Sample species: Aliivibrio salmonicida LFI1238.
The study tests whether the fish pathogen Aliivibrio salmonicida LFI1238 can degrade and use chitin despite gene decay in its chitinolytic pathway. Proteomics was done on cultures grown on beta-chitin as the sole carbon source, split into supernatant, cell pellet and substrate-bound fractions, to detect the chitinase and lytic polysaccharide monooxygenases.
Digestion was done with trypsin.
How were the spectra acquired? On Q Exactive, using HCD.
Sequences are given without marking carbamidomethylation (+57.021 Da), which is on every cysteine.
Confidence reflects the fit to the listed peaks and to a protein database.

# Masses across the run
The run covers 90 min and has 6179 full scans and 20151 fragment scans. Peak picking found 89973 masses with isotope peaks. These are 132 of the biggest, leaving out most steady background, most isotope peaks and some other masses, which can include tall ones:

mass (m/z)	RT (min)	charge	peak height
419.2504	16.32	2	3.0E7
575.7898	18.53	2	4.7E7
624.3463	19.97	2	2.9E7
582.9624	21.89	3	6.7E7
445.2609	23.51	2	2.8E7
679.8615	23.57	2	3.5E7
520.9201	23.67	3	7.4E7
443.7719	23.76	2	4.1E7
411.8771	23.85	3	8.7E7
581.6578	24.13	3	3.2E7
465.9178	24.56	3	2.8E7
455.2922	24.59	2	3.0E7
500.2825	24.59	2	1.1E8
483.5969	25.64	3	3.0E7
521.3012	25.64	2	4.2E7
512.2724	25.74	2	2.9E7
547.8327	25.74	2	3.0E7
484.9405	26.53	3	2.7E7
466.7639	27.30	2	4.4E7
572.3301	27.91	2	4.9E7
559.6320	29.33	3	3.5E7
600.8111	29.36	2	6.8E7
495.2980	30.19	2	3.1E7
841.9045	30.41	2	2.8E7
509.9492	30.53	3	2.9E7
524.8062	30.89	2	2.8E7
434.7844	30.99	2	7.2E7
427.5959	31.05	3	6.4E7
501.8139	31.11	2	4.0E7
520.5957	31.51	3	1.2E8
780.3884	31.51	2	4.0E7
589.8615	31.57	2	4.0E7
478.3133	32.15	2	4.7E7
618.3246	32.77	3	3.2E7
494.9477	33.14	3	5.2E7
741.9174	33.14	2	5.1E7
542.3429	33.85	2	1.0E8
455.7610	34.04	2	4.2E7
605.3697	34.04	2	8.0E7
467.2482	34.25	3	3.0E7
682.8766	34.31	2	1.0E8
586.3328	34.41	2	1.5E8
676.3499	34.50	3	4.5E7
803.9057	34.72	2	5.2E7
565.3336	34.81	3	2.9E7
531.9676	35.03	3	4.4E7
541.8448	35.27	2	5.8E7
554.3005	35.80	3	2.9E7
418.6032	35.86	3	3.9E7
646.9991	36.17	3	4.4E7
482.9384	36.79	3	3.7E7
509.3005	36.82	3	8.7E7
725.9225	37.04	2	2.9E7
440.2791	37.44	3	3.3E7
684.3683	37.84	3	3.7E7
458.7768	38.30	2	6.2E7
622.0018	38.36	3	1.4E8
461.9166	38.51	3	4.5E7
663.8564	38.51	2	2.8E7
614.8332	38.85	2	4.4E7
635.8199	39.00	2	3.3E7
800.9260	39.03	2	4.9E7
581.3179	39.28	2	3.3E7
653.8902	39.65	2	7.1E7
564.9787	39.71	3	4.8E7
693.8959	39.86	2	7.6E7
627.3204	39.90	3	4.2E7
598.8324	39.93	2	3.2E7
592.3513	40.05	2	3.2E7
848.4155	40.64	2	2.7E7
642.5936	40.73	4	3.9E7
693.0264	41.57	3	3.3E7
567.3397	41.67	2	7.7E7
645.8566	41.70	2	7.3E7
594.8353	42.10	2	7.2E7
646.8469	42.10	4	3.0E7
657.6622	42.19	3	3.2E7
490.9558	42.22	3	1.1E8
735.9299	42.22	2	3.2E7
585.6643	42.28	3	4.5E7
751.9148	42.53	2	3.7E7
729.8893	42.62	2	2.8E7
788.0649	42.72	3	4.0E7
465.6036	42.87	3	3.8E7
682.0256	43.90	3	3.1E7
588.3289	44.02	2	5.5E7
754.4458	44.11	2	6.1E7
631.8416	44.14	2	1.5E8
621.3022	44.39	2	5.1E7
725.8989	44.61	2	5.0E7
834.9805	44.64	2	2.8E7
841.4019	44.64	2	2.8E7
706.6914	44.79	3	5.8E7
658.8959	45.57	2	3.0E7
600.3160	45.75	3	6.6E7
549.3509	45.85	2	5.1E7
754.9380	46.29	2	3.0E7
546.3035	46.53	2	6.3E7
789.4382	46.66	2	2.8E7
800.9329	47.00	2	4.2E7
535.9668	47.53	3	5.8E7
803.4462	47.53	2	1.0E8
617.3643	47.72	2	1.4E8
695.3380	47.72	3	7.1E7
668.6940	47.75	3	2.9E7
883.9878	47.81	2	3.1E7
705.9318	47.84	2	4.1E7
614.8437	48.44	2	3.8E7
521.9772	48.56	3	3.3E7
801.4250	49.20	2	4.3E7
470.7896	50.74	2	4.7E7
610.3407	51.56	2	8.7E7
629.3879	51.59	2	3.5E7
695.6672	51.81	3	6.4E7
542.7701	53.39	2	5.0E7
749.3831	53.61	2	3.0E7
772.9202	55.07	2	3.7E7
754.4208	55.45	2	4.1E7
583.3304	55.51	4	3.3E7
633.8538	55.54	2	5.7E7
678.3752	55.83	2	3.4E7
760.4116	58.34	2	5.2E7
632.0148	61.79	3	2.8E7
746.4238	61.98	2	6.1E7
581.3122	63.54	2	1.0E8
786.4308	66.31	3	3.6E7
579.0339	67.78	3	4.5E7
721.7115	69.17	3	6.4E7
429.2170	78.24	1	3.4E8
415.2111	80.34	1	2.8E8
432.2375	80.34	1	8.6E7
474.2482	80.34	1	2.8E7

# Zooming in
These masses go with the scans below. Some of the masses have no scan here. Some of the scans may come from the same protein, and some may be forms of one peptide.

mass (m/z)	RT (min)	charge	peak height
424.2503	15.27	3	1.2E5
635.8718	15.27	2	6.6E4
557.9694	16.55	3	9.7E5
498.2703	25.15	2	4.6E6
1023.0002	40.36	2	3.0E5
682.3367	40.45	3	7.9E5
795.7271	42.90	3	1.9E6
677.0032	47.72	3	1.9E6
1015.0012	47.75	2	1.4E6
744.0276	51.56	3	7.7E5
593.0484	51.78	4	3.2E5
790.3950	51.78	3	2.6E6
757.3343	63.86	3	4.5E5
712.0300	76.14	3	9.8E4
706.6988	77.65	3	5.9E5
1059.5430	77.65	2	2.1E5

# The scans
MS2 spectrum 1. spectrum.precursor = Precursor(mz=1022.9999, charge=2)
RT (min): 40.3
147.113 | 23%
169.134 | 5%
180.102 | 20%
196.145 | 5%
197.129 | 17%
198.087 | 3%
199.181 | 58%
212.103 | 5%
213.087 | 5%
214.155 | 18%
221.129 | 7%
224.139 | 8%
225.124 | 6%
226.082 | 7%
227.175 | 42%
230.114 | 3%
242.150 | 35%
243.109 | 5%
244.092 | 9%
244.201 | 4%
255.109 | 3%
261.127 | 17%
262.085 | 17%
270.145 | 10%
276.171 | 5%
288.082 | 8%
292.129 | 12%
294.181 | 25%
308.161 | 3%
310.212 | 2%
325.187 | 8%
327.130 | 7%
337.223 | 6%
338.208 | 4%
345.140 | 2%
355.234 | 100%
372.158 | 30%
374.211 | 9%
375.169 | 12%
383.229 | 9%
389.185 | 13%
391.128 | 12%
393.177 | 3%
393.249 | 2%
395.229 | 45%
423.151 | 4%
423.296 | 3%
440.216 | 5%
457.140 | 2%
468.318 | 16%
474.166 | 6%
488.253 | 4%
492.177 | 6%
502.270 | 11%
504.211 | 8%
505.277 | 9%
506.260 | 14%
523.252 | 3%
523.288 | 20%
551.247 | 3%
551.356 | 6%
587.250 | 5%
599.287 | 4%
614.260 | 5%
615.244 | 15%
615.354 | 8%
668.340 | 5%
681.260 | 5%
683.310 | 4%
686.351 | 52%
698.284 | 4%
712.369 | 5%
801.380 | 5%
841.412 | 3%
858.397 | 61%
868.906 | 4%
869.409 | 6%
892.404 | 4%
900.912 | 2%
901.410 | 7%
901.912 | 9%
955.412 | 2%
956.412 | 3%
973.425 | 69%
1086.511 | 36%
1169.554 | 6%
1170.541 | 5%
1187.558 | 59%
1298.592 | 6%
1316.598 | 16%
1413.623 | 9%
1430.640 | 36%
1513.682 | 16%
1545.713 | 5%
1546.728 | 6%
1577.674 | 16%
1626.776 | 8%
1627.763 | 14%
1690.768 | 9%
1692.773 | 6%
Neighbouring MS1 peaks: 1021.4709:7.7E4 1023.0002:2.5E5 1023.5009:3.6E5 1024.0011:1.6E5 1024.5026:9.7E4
Peaks accounted for:
  147.11 y1
  294.18 y2
  395.23 y3
  523.29 y4
  686.35 y5
  801.38 y6
  858.40 y7
  973.43 y8
  1086.51 y9
  1187.56 y10
  1316.60 y11
  1430.64 y12
  1577.67 y13
  1690.77 y14
  227.18 b2
  355.23 b3
  468.32 b4
  615.35 b5
  276.17 y2-H2O
  505.28 y4-H2O
  506.26 y4-NH3
  668.34 y5-H2O
  955.41 y8-H2O
  1169.55 y10-H2O
  1170.54 y10-NH3
  1298.59 y11-H2O
  1413.62 y12-NH3
  1513.68 y13-CH4SO
  900.91 y15-H2O^2
  337.22 b3-H2O
  338.21 b3-NH3
  551.36 b5-CH4SO
  712.37 b6-NH3
  841.41 b7-NH3
  199.18 a2
  212.10 int(QT-H2O)
  214.16 int(LQ-CO)
  226.08 int(NE-H2O)
  230.11 int(QT)
  242.15 int(LQ)
  244.09 int(NE)
  261.13 int(LM[Oxidation])
  262.09 int(M[Oxidation]N)
  288.08 int(DGD)
  292.13 int(YQ)
  327.13 int(NET-H2O)
  345.14 int(NET)
  375.17 int(LM[Oxidation]N)
  389.19 int(QLM[Oxidation])
  391.13 int(M[Oxidation]NE)
  393.18 int(YQT)
  492.18 int(M[Oxidation]NET)
  502.27 int(LQLM[Oxidation])
  504.21 int(LM[Oxidation]NE)
  956.41 y8-H2O 13C
Peptide call: LLQLM[Oxidation]NETIDGDYQTFK
Chance of being right: 99%

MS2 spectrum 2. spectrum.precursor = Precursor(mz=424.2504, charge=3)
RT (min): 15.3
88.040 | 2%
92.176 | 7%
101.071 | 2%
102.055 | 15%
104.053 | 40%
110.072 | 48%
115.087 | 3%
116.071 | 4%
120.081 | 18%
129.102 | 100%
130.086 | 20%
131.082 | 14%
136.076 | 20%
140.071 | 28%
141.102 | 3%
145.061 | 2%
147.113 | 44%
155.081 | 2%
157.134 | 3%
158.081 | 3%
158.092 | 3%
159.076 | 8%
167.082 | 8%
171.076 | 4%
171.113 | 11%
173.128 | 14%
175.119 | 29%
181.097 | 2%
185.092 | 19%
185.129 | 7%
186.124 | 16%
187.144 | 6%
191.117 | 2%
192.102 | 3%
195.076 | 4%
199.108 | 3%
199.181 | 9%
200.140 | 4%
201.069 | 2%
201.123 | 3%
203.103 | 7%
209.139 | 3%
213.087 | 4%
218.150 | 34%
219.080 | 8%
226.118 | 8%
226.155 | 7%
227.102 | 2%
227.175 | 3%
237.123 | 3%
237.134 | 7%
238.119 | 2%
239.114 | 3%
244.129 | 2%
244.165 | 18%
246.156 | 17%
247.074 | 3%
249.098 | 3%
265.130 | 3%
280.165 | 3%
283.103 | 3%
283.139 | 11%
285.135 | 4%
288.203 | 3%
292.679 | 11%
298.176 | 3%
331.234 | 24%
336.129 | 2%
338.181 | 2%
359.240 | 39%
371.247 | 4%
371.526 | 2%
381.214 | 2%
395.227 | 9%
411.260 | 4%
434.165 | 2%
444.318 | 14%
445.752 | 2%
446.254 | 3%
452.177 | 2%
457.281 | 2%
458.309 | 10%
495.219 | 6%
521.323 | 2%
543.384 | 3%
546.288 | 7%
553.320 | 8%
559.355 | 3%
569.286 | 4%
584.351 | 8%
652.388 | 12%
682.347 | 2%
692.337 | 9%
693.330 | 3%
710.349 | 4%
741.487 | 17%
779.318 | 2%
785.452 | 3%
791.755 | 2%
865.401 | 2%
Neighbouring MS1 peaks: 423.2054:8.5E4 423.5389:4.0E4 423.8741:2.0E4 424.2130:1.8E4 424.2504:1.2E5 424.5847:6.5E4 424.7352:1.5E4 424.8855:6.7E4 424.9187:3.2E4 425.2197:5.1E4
Peaks accounted for:
  147.11 y1
  218.15 y2
  331.23 y3
  444.32 y4
  543.38 y5
  741.49 y7
  371.25 y7^2
  129.10 y1-H2O
  130.09 y1-NH3
  200.14 y2-H2O
  201.12 y2-NH3
  213.09 b2-H2O
  710.35 b7-H2O
  102.06 a1
  203.10 a2
  280.17 int(PTV-H2O)
  298.18 int(PTV)
  411.26 int(PTVI)
Peptide call: ETNGKPTVILAK
Chance of being right: 95%

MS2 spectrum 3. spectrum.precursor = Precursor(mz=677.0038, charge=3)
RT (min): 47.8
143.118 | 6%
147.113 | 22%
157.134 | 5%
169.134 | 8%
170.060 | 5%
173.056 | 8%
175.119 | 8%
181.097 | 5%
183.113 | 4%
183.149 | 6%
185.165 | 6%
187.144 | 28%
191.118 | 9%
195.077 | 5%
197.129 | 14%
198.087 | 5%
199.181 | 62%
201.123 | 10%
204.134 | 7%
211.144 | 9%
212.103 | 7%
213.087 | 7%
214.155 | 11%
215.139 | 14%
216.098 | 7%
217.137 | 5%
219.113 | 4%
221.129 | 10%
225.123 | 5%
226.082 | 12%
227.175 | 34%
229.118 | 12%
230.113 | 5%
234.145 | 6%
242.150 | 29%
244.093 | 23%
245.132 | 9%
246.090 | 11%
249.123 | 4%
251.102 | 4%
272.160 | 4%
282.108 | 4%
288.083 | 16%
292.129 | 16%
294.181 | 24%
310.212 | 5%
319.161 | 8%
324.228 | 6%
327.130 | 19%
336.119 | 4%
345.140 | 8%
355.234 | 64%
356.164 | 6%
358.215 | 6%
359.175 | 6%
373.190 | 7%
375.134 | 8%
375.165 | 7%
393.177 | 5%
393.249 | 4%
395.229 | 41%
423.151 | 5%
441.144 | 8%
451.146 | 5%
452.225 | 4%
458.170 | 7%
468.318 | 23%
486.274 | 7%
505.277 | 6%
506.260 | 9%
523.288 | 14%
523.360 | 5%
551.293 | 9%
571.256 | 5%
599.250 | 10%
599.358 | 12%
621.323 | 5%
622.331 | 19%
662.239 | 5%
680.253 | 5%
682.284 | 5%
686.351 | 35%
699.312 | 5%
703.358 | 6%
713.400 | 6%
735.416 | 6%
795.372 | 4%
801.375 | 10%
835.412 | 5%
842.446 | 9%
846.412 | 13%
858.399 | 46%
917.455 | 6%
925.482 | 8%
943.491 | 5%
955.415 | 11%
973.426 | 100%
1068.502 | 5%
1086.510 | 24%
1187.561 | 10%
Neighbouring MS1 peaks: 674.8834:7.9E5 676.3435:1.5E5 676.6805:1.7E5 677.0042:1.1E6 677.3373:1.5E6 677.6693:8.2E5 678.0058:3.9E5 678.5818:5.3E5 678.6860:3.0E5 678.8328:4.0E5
Against scan 1, this peptide measures about 16.00 Da lighter. The peaks in common include that scan's y3, y4, y5, y6, y7, y8, y9 and y10. Moved by the same mass: scan 1's b5 to 599.36.
Peaks accounted for:
  147.11 y1
  294.18 y2
  395.23 y3
  523.29 y4
  686.35 y5
  801.38 y6
  858.40 y7
  973.43 y8
  1086.51 y9
  1187.56 y10
  227.18 b2
  355.23 b3
  468.32 b4
  599.36 b5
  713.40 b6
  842.45 b7
  943.49 b8
  505.28 y4-H2O
  506.26 y4-NH3
  955.42 y8-H2O
  1068.50 y9-H2O
  925.48 b8-H2O
  199.18 a2
  173.06 int(DG)
  187.14 int(TI-CO)
  197.13 int(TI-H2O)
  201.12 int(ID-CO)
  212.10 int(QT-H2O)
  214.16 int(LQ-CO)
  215.14 int(TI)
  216.10 int(NE-CO)
  217.14 int(LM-CO)
  221.13 int(TF-CO)
  226.08 int(NE-H2O)
  229.12 int(ID)
  230.11 int(QT)
  242.15 int(LQ)
  244.09 int(NE)
  245.13 int(LM)
  246.09 int(MN)
  249.12 int(TF)
  288.08 int(DGD)
  292.13 int(YQ)
  327.13 int(NET-H2O)
  336.12 int(GDY)
  345.14 int(NET)
  359.18 int(LMN)
  373.19 int(QLM)
  375.13 int(MNE)
  375.17 int(YQT-H2O)
  393.18 int(YQT)
  451.15 int(DGDY)
  486.27 int(LQLM)
Peptide call: LLQLMNETIDGDYQTFK
Chance of being right: 99%

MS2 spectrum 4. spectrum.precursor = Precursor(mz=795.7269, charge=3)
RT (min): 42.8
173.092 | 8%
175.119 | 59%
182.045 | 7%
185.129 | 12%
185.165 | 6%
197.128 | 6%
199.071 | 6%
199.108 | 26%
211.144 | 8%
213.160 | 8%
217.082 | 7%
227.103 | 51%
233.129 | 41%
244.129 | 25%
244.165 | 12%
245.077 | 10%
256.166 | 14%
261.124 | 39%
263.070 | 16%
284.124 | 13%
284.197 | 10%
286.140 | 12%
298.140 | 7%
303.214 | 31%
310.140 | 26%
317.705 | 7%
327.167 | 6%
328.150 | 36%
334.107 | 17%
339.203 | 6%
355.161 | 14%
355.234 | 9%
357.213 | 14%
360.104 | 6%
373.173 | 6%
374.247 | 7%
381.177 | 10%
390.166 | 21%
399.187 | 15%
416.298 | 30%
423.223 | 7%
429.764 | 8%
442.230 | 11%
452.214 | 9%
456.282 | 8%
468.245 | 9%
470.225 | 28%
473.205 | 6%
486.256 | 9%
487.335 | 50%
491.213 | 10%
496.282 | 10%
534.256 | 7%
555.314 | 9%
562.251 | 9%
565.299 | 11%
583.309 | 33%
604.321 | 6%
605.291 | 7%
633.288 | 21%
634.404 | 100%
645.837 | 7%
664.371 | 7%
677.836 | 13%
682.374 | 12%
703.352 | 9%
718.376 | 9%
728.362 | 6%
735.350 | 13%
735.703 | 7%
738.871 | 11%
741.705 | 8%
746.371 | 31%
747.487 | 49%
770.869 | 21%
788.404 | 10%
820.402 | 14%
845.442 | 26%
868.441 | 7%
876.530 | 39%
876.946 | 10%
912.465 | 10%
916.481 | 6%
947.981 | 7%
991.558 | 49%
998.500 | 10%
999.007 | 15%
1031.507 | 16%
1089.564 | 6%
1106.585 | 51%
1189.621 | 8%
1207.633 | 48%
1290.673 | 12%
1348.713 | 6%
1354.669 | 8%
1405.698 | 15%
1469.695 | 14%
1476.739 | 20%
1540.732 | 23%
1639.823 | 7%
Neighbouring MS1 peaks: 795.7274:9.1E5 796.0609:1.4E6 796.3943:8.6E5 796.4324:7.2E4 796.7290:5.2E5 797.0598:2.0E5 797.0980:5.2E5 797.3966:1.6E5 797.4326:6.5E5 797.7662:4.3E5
Peaks accounted for:
  175.12 y1
  303.21 y2
  416.30 y3
  487.34 y4
  634.40 y5
  317.71 y5^2
  747.49 y6
  374.25 y6^2
  876.53 y7
  991.56 y8
  496.28 y8^2
  1106.59 y9
  1207.63 y10
  604.32 y10^2
  1354.67 y11
  677.84 y11^2
  1469.70 y12
  735.35 y12^2
  1540.73 y13
  770.87 y13^2
  820.40 y14^2
  876.95 y15^2
  912.47 y16^2
  947.98 y17^2
  998.50 y18^2
  261.12 b2
  390.17 b3
  491.21 b4
  562.25 b5
  633.29 b6
  746.37 b7
  845.44 b8
  916.48 b9
  1031.51 b10
  429.76 y7-H2O^2
  1089.56 y9-NH3
  1189.62 y10-H2O
  1290.67 y11-CH4SO
  645.84 y11-CH4SO^2
  1405.70 y12-CH4SO
  703.35 y12-CH4SO^2
  1476.74 y13-CH4SO
  738.87 y13-CH4SO^2
  788.40 y14-CH4SO^2
  868.44 y15-NH3^2
  473.21 b4-H2O
  728.36 b7-H2O
  233.13 a2
  534.26 a5
  605.29 a6
  718.38 a7
  173.09 int(TA)
  185.13 int(AL)
  185.17 int(LV-CO)
  199.07 int(TD-H2O)
  199.11 int(PE-CO)
  213.16 int(LV)
  217.08 int(TD)
  227.10 int(PE)
  244.13 int(TAA)
  245.08 int(DE)
  256.17 int(AAL)
  263.07 int(DM[Oxidation])
  284.20 int(ALV)
  286.14 int(VAD)
  310.14 int(PET-H2O)
  328.15 int(PET)
  334.11 int(ADM[Oxidation])
  355.23 int(AALV)
  357.21 int(TAAL)
  360.10 int(DDE)
  373.17 int(ETAA)
  399.19 int(PETA)
  470.23 int(PETAA)
  583.31 int(PETAAL)
  999.01 y18^2 13C
Peptide call: YPETAALVADM[Oxidation]TDDEIFALKR
Chance of being right: 99%

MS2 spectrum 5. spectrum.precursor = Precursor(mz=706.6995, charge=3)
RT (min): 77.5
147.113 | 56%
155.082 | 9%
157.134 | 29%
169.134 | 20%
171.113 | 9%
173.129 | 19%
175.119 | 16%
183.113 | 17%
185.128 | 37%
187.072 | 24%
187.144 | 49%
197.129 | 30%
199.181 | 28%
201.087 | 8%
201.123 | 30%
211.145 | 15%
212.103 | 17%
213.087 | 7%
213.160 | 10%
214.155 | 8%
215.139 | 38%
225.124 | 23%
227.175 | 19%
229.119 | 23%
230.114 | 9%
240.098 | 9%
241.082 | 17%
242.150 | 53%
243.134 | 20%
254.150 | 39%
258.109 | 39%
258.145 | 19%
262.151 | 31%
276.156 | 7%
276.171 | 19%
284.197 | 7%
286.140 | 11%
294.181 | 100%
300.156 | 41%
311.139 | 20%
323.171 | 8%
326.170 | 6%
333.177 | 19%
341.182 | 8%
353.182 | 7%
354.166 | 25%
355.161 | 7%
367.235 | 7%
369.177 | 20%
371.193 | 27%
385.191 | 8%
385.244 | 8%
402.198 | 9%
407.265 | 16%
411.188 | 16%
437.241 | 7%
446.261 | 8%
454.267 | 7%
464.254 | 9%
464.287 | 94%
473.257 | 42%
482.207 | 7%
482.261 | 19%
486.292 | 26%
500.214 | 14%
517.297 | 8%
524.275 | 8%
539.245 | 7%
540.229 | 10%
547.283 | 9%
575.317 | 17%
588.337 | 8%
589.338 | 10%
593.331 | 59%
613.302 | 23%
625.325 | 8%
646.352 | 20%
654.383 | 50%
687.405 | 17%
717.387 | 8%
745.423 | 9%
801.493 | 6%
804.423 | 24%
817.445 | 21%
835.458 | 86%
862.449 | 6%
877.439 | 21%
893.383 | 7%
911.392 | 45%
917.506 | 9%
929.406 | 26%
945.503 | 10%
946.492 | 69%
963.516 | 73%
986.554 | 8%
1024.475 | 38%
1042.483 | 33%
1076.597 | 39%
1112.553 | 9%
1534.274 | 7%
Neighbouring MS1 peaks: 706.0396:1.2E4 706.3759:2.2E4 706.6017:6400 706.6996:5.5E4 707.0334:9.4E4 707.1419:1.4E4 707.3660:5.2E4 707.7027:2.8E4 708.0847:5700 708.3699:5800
Peaks accounted for:
  147.11 y1
  294.18 y2
  407.27 y3
  464.29 y4
  593.33 y5
  835.46 y7
  963.52 y8
  1076.60 y9
  229.12 b2
  286.14 b3
  482.26 b5
  613.30 b6
  929.41 b10
  1042.48 b11
  276.17 y2-H2O
  575.32 y5-H2O
  817.45 y7-H2O
  946.49 y8-NH3
  473.26 y8-H2O^2
  464.25 b5-H2O
  911.39 b10-H2O
  1024.48 b11-H2O
  201.12 a2
  258.15 a3
  454.27 a5
  155.08 int(GP)
  169.13 int(PV-CO)
  171.11 int(GL)
  187.07 int(EG)
  197.13 int(PV)
  199.18 int(II-CO)
  214.16 int(IQ-CO)
  215.14 int(EL-CO)
  225.12 int(EL-H2O)
  227.18 int(II)
  230.11 int(QE-CO)
  240.10 int(QE-H2O)
  242.15 int(IQ)
  243.13 int(EL)
  254.15 int(GPV)
  258.11 int(QE)
  300.16 int(LEG)
  353.18 int(IQE-H2O)
  369.18 int(DGPV)
  371.19 int(IQE)
  385.19 int(GPVM)
  500.21 int(PVMGN[Deamidated])
Peptide call: LDGPVMGN[Deamidated]GSIIQELEGLFK
Chance of being right: 95%

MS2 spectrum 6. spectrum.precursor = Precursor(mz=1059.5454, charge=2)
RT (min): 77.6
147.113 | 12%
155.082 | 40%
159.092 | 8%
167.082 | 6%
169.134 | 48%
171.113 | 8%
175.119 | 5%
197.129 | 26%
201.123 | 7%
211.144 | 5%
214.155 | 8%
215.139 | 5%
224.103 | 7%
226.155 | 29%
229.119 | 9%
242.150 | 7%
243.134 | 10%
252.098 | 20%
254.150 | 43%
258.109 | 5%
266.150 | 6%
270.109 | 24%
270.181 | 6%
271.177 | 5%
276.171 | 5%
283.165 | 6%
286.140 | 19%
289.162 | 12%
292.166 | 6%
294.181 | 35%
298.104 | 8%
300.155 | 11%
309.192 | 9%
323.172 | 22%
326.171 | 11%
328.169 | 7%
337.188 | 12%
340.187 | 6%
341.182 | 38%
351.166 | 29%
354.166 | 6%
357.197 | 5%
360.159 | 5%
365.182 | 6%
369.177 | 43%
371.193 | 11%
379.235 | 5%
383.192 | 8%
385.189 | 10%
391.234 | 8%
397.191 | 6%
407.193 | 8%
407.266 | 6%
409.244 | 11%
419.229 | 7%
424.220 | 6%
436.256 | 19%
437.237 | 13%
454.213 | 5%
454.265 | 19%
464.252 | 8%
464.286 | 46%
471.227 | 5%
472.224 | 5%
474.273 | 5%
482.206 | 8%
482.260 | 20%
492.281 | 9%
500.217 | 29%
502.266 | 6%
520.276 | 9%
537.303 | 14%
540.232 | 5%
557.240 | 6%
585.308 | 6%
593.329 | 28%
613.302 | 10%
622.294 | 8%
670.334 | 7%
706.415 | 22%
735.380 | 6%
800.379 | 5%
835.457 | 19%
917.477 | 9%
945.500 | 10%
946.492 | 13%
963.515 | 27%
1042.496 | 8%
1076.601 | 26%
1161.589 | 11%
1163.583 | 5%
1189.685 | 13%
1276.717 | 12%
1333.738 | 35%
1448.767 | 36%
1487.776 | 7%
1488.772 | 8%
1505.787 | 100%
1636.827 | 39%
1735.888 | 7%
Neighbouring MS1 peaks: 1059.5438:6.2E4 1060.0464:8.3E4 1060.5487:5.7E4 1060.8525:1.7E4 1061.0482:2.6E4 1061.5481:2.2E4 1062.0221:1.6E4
The same neutral mass as scan 5, in a different charge state and at about the same time. Shared peaks include scan 5's y1, y2, y3, y4, y5, y7, y8 and y9.
Peaks accounted for:
  147.11 y1
  294.18 y2
  407.27 y3
  464.29 y4
  593.33 y5
  706.42 y6
  835.46 y7
  963.52 y8
  1076.60 y9
  1189.69 y10
  1276.72 y11
  1333.74 y12
  1448.77 y13
  1505.79 y14
  1636.83 y15
  1735.89 y16
  229.12 b2
  286.14 b3
  383.19 b4
  482.26 b5
  613.30 b6
  1042.50 b11
  276.17 y2-H2O
  946.49 y8-NH3
  1487.78 y14-H2O
  1488.77 y14-NH3
  365.18 b4-H2O
  464.25 b5-H2O
  201.12 a2
  454.27 a5
  585.31 a6
  155.08 int(GP)
  169.13 int(PV-CO)
  171.11 int(GL)
  197.13 int(PV)
  214.16 int(IQ-CO)
  215.14 int(EL-CO)
  242.15 int(IQ)
  243.13 int(EL)
  254.15 int(GPV)
  258.11 int(QE)
  270.11 int(DGP)
  300.16 int(LEG)
  328.17 int(PVM)
  369.18 int(DGPV)
  371.19 int(IQE)
  385.19 int(GPVM)
  500.22 int(PVMGN[Deamidated])
  557.24 int(PVMGN[Deamidated]G)
Peptide call: LDGPVMGN[Deamidated]GSIIQELEGLFK
Chance of being right: 99%

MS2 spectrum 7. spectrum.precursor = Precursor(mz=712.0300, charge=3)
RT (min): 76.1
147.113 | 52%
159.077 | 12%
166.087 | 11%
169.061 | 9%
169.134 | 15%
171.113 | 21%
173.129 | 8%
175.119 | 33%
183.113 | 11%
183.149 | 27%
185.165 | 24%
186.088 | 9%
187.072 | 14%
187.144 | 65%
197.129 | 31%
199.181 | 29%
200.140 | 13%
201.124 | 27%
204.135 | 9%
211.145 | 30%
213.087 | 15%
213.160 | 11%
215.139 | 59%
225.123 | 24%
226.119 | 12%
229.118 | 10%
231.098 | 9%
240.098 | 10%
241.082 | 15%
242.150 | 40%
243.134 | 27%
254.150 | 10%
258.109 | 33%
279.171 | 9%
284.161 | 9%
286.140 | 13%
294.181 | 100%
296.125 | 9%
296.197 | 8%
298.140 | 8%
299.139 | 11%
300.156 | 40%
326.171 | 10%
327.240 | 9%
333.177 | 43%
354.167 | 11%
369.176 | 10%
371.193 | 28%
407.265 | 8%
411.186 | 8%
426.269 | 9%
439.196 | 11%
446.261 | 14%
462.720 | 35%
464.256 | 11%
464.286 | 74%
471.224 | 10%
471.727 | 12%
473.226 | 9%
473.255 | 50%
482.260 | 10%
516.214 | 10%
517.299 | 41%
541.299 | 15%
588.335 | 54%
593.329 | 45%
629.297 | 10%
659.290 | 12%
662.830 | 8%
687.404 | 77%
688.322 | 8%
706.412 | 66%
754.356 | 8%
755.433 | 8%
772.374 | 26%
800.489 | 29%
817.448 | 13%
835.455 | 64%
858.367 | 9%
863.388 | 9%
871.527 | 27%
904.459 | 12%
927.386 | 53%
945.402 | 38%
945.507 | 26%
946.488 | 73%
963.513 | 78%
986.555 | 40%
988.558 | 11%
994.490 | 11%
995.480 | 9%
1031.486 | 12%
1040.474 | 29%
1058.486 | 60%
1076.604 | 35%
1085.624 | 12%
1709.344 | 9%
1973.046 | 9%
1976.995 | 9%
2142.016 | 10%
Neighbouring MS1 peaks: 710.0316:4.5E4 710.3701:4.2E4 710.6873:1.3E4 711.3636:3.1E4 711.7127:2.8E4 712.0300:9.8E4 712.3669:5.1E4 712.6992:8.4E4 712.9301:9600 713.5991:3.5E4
Against scan 5, the neutral mass is about 15.99 Da heavier. Shared peaks include scan 5's y1, y2, y3, y4, y5, y7, y8 and y9. Shifted by that mass: scan 5's b6 to 629.30, b10 to 945.40, b11 to 1058.49.
Peaks accounted for:
  147.11 y1
  294.18 y2
  407.27 y3
  204.14 y3^2
  464.29 y4
  593.33 y5
  706.41 y6
  835.46 y7
  963.51 y8
  1076.60 y9
  229.12 b2
  286.14 b3
  482.26 b5
  629.30 b6
  858.37 b9
  945.40 b10
  1058.49 b11
  817.45 y7-H2O
  945.51 y8-H2O
  946.49 y8-NH3
  473.26 y8-H2O^2
  927.39 b10-H2O
  994.49 b11-CH4SO
  1040.47 b11-H2O
  201.12 a2
  159.08 int(EG-CO)
  169.06 int(EG-H2O)
  169.13 int(PV-CO)
  171.11 int(GL)
  187.07 int(EG)
  197.13 int(PV)
  215.14 int(EL-CO)
  225.12 int(EL-H2O)
  240.10 int(QE-H2O)
  242.15 int(IQ)
  243.13 int(EL)
  254.15 int(GPV)
  258.11 int(QE)
  300.16 int(LEG)
  369.18 int(DGPV)
  371.19 int(IQE)
  516.21 int(PVM[Oxidation]GN[Deamidated])
Peptide call: LDGPVM[Oxidation]GN[Deamidated]GSIIQELEGLFK
Chance of being right: 95%

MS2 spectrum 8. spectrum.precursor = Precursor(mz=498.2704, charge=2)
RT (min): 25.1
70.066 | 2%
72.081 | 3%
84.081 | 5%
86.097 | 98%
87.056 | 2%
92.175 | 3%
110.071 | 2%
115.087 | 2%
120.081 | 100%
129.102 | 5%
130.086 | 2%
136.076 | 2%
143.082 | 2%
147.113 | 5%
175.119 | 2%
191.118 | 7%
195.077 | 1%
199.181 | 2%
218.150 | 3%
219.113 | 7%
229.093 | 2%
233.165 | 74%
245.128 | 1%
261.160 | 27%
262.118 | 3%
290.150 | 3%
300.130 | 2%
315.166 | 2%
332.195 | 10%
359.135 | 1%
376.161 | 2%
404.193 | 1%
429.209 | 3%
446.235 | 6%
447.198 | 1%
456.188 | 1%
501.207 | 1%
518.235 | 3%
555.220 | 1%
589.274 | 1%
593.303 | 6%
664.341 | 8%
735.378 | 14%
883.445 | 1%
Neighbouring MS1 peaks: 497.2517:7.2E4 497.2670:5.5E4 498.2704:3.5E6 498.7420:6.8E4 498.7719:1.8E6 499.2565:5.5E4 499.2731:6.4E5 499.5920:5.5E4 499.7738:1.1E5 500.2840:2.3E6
Peaks accounted for:
  147.11 y1
  218.15 y2
  446.24 y4
  593.30 y5
  735.38 y7
  261.16 b2
  332.20 b3
  664.34 b6
  129.10 y1-H2O
  130.09 y1-NH3
  315.17 y3-NH3
  429.21 y4-NH3
  233.17 a2
  115.09 int(AA-CO)
  143.08 int(AA)
  191.12 int(FA-CO)
  219.11 int(FA)
  229.09 int(NN)
  262.12 int(FN)
  290.15 int(FAA)
  300.13 int(NNA)
  376.16 int(FNN)
  404.19 int(AAFN)
  447.20 int(AFNN)
  84.08 immonium K-NH3
  86.10 immonium L/I
  87.06 immonium N
  120.08 immonium F
Peptide call: LFAAFNNAK
Chance of being right: 99%

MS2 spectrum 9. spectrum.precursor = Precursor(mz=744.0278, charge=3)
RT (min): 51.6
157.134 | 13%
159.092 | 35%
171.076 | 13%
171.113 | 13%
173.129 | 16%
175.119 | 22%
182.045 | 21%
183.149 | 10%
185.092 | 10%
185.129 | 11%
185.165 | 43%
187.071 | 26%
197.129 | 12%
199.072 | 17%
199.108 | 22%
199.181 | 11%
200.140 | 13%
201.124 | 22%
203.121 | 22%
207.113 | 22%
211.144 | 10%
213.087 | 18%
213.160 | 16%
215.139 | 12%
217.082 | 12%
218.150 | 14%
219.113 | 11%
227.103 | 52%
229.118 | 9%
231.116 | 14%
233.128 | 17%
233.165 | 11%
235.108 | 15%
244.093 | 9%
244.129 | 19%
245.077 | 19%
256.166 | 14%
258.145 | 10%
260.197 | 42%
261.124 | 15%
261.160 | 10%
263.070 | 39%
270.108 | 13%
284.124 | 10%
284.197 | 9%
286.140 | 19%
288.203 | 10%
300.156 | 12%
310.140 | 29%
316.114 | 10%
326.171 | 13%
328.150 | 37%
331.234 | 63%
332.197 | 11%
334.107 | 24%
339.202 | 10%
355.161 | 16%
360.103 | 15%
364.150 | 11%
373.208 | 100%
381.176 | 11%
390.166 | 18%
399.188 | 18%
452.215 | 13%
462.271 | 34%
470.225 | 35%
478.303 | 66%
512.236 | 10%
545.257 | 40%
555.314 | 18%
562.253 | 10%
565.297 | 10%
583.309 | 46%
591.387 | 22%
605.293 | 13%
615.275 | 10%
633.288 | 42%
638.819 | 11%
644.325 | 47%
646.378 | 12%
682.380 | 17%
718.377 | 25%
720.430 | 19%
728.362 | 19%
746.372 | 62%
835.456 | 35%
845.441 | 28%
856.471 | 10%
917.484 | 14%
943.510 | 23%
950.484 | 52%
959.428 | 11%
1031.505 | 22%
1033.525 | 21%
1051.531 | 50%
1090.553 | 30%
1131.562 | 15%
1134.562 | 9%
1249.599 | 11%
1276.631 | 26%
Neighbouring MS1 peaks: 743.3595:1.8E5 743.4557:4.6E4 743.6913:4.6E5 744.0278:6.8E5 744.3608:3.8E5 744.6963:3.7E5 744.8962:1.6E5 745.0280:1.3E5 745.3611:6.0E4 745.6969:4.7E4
Peaks accounted for:
  260.20 y2
  331.23 y3
  478.30 y4
  591.39 y5
  720.43 y6
  835.46 y7
  950.48 y8
  1051.53 y9
  261.12 b2
  390.17 b3
  562.25 b5
  633.29 b6
  746.37 b7
  845.44 b8
  1031.51 b10
  1033.53 y9-H2O
  1134.56 y10-CH4SO
  1249.60 y11-CH4SO
  615.28 b6-H2O
  728.36 b7-H2O
  233.13 a2
  605.29 a6
  718.38 a7
  244.13 int(TAA)
  256.17 int(AAL)
  284.20 int(ALV)
  286.14 int(VAD)
  310.14 int(PET-H2O)
  328.15 int(PET)
  332.20 int(IFA)
  334.11 int(ADM[Oxidation])
  360.10 int(DDE)
  399.19 int(PETA)
  470.23 int(PETAA)
  583.31 int(PETAAL)
Peptide call: YPETAALVADM[Oxidation]TDDEIFALK picked at isotope +1
Chance of being right: 99%

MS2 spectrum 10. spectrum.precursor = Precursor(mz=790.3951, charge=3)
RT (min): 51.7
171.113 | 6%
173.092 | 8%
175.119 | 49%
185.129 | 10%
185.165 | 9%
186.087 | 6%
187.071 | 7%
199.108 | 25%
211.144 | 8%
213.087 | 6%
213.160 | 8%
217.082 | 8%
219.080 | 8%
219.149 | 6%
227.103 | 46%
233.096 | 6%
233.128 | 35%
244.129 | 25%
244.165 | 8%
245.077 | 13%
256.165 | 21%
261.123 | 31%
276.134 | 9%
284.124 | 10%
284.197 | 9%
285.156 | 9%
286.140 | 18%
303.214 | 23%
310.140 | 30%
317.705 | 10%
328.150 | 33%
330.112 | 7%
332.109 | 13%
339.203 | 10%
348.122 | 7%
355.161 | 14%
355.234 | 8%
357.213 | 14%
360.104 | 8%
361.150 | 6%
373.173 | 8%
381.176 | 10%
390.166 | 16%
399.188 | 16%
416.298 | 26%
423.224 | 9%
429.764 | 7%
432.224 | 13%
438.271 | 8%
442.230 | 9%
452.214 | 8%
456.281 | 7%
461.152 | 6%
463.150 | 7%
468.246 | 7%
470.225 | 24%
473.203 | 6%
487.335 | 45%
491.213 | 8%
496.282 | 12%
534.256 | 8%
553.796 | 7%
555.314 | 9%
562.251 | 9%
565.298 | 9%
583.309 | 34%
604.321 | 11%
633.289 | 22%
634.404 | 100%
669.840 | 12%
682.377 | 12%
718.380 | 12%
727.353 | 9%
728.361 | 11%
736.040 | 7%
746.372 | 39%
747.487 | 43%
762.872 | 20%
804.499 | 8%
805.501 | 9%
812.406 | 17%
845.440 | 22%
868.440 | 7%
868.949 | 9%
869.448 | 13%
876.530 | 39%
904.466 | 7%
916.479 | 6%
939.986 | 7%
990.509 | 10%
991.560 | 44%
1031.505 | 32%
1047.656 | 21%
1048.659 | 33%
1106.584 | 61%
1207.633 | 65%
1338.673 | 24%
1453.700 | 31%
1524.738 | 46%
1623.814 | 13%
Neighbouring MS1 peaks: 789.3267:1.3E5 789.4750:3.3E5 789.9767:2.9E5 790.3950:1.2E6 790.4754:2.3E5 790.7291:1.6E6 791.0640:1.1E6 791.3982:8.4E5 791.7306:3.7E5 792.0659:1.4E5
Compared with scan 4, this peptide measures about 16.00 Da lighter. Recurring here: that scan's y5^2, y6, y7, y8, y8^2, y9, y10 and y10^2. Shifted by that mass, divided by the ion's charge: scan 4's y11 to 1338.67, y11^2 to 669.84, y12 to 1453.70, y12^2 to 727.35, y13 to 1524.74.
Peaks accounted for:
  175.12 y1
  303.21 y2
  416.30 y3
  487.34 y4
  634.40 y5
  317.71 y5^2
  747.49 y6
  876.53 y7
  991.56 y8
  496.28 y8^2
  1106.58 y9
  553.80 y9^2
  1207.63 y10
  604.32 y10^2
  1338.67 y11
  669.84 y11^2
  1453.70 y12
  727.35 y12^2
  1524.74 y13
  762.87 y13^2
  1623.81 y14
  812.41 y14^2
  868.95 y15^2
  904.47 y16^2
  939.99 y17^2
  990.51 y18^2
  736.04 y20^3
  261.12 b2
  390.17 b3
  491.21 b4
  562.25 b5
  633.29 b6
  746.37 b7
  845.44 b8
  916.48 b9
  1031.51 b10
  429.76 y7-H2O^2
  473.20 b4-H2O
  728.36 b7-H2O
  233.13 a2
  534.26 a5
  718.38 a7
  171.11 int(VA)
  173.09 int(TA)
  185.13 int(AL)
  185.17 int(LV-CO)
  187.07 int(AD)
  199.11 int(PE-CO)
  213.16 int(LV)
  217.08 int(TD)
  227.10 int(PE)
  233.10 int(MT)
  244.13 int(TAA)
  245.08 int(DE)
  256.17 int(AAL)
  284.20 int(ALV)
  286.14 int(VAD)
  310.14 int(PET-H2O)
  328.15 int(PET)
  330.11 int(DMT-H2O)
  332.11 int(TDD)
  348.12 int(DMT)
  355.23 int(AALV)
  357.21 int(TAAL)
  360.10 int(DDE)
  373.17 int(ETAA)
  399.19 int(PETA)
  461.15 int(TDDE)
  463.15 int(DMTD)
  470.23 int(PETAA)
  583.31 int(PETAAL)
  869.45 y15^2 13C
Peptide call: YPETAALVADMTDDEIFALKR
Chance of being right: 98%

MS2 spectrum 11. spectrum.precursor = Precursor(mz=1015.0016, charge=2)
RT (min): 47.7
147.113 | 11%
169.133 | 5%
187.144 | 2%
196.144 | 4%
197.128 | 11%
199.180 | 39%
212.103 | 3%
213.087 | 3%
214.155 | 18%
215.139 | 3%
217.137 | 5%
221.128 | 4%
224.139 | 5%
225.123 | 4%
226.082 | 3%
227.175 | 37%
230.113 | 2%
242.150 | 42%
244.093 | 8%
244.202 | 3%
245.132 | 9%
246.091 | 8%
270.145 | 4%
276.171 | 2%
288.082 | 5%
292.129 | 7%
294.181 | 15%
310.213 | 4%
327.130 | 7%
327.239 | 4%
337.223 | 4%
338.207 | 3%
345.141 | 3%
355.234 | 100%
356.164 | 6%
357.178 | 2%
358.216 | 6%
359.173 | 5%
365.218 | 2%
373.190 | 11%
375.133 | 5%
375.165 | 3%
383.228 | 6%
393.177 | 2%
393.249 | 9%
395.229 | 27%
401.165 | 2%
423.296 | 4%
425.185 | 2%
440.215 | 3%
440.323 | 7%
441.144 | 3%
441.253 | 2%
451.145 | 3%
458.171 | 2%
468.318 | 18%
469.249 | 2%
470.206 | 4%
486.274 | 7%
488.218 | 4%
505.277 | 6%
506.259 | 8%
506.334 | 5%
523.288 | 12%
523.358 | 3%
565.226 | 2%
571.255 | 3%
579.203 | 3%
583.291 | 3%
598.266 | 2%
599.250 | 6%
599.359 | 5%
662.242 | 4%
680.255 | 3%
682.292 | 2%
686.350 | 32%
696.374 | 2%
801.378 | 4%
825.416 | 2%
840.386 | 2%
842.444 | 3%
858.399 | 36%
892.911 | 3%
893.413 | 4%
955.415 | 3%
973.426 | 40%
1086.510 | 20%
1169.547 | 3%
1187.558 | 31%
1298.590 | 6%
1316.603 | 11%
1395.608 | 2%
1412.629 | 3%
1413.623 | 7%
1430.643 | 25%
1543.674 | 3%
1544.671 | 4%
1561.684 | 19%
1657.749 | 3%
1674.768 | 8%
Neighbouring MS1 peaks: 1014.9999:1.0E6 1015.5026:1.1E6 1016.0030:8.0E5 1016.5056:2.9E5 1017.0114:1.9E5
The same neutral mass as scan 3, in a different charge state and at about the same time. Recurring here: that scan's y3, y4, y5, y6, y7, y8, y9 and y10.
Peaks accounted for:
  147.11 y1
  294.18 y2
  395.23 y3
  523.29 y4
  686.35 y5
  801.38 y6
  858.40 y7
  973.43 y8
  1086.51 y9
  1187.56 y10
  1316.60 y11
  1430.64 y12
  1561.68 y13
  1674.77 y14
  227.18 b2
  355.23 b3
  468.32 b4
  599.36 b5
  842.44 b7
  276.17 y2-H2O
  505.28 y4-H2O
  506.26 y4-NH3
  840.39 y7-H2O
  955.42 y8-H2O
  1169.55 y10-H2O
  1298.59 y11-H2O
  1412.63 y12-H2O
  1413.62 y12-NH3
  1543.67 y13-H2O
  1657.75 y14-NH3
  892.91 y15-H2O^2
  337.22 b3-H2O
  338.21 b3-NH3
  696.37 b6-NH3
  825.42 b7-NH3
  199.18 a2
  327.24 a3
  440.32 a4
  187.14 int(TI-CO)
  197.13 int(TI-H2O)
  212.10 int(QT-H2O)
  214.16 int(LQ-CO)
  215.14 int(TI)
  217.14 int(LM-CO)
  226.08 int(NE-H2O)
  230.11 int(QT)
  242.15 int(LQ)
  244.09 int(NE)
  245.13 int(LM)
  246.09 int(MN)
  288.08 int(DGD)
  292.13 int(YQ)
  327.13 int(NET-H2O)
  345.14 int(NET)
  359.17 int(LMN)
  373.19 int(QLM)
  375.13 int(MNE)
  375.17 int(YQT-H2O)
  393.18 int(YQT)
  401.17 int(IDGD)
  451.15 int(DGDY)
  486.27 int(LQLM)
  488.22 int(LMNE)
  893.41 y15-H2O^2 13C
  1544.67 y13-H2O 13C
Peptide call: LLQLMNETIDGDYQTFK
Chance of being right: 99%

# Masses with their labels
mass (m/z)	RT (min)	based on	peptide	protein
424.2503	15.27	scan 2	ETNGKPTVILAK	aceE
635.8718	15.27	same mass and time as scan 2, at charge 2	ETNGKPTVILAK	aceE
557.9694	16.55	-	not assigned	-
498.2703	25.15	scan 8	LFAAFNNAK	aceE
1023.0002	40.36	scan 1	LLQLM[Oxidation]NETIDGDYQTFK	aceE
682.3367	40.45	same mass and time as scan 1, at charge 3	LLQLM[Oxidation]NETIDGDYQTFK	aceE
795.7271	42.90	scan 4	YPETAALVADM[Oxidation]TDDEIFALKR	aceE
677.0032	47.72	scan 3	LLQLMNETIDGDYQTFK	aceE
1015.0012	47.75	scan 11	LLQLMNETIDGDYQTFK	aceE
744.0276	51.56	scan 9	YPETAALVADM[Oxidation]TDDEIFALK picked at isotope +1	aceE
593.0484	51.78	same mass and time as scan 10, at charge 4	YPETAALVADMTDDEIFALKR	aceE
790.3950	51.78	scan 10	YPETAALVADMTDDEIFALKR	aceE
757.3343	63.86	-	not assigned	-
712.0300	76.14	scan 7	LDGPVM[Oxidation]GN[Deamidated]GSIIQELEGLFK	aceE
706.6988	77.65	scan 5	LDGPVMGN[Deamidated]GSIIQELEGLFK	aceE
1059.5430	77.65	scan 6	LDGPVMGN[Deamidated]GSIIQELEGLFK	aceE

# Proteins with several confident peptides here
- Scans 1, 2, 3, 4, 5, 6, 7, 8, 9, 10 and 11: 6 peptides of Pyruvate dehydrogenase E1 component (aceE, B6ELF6). These scans cover residues 263-282, 309-325, 340-360 and 368-388 of its 887 residues.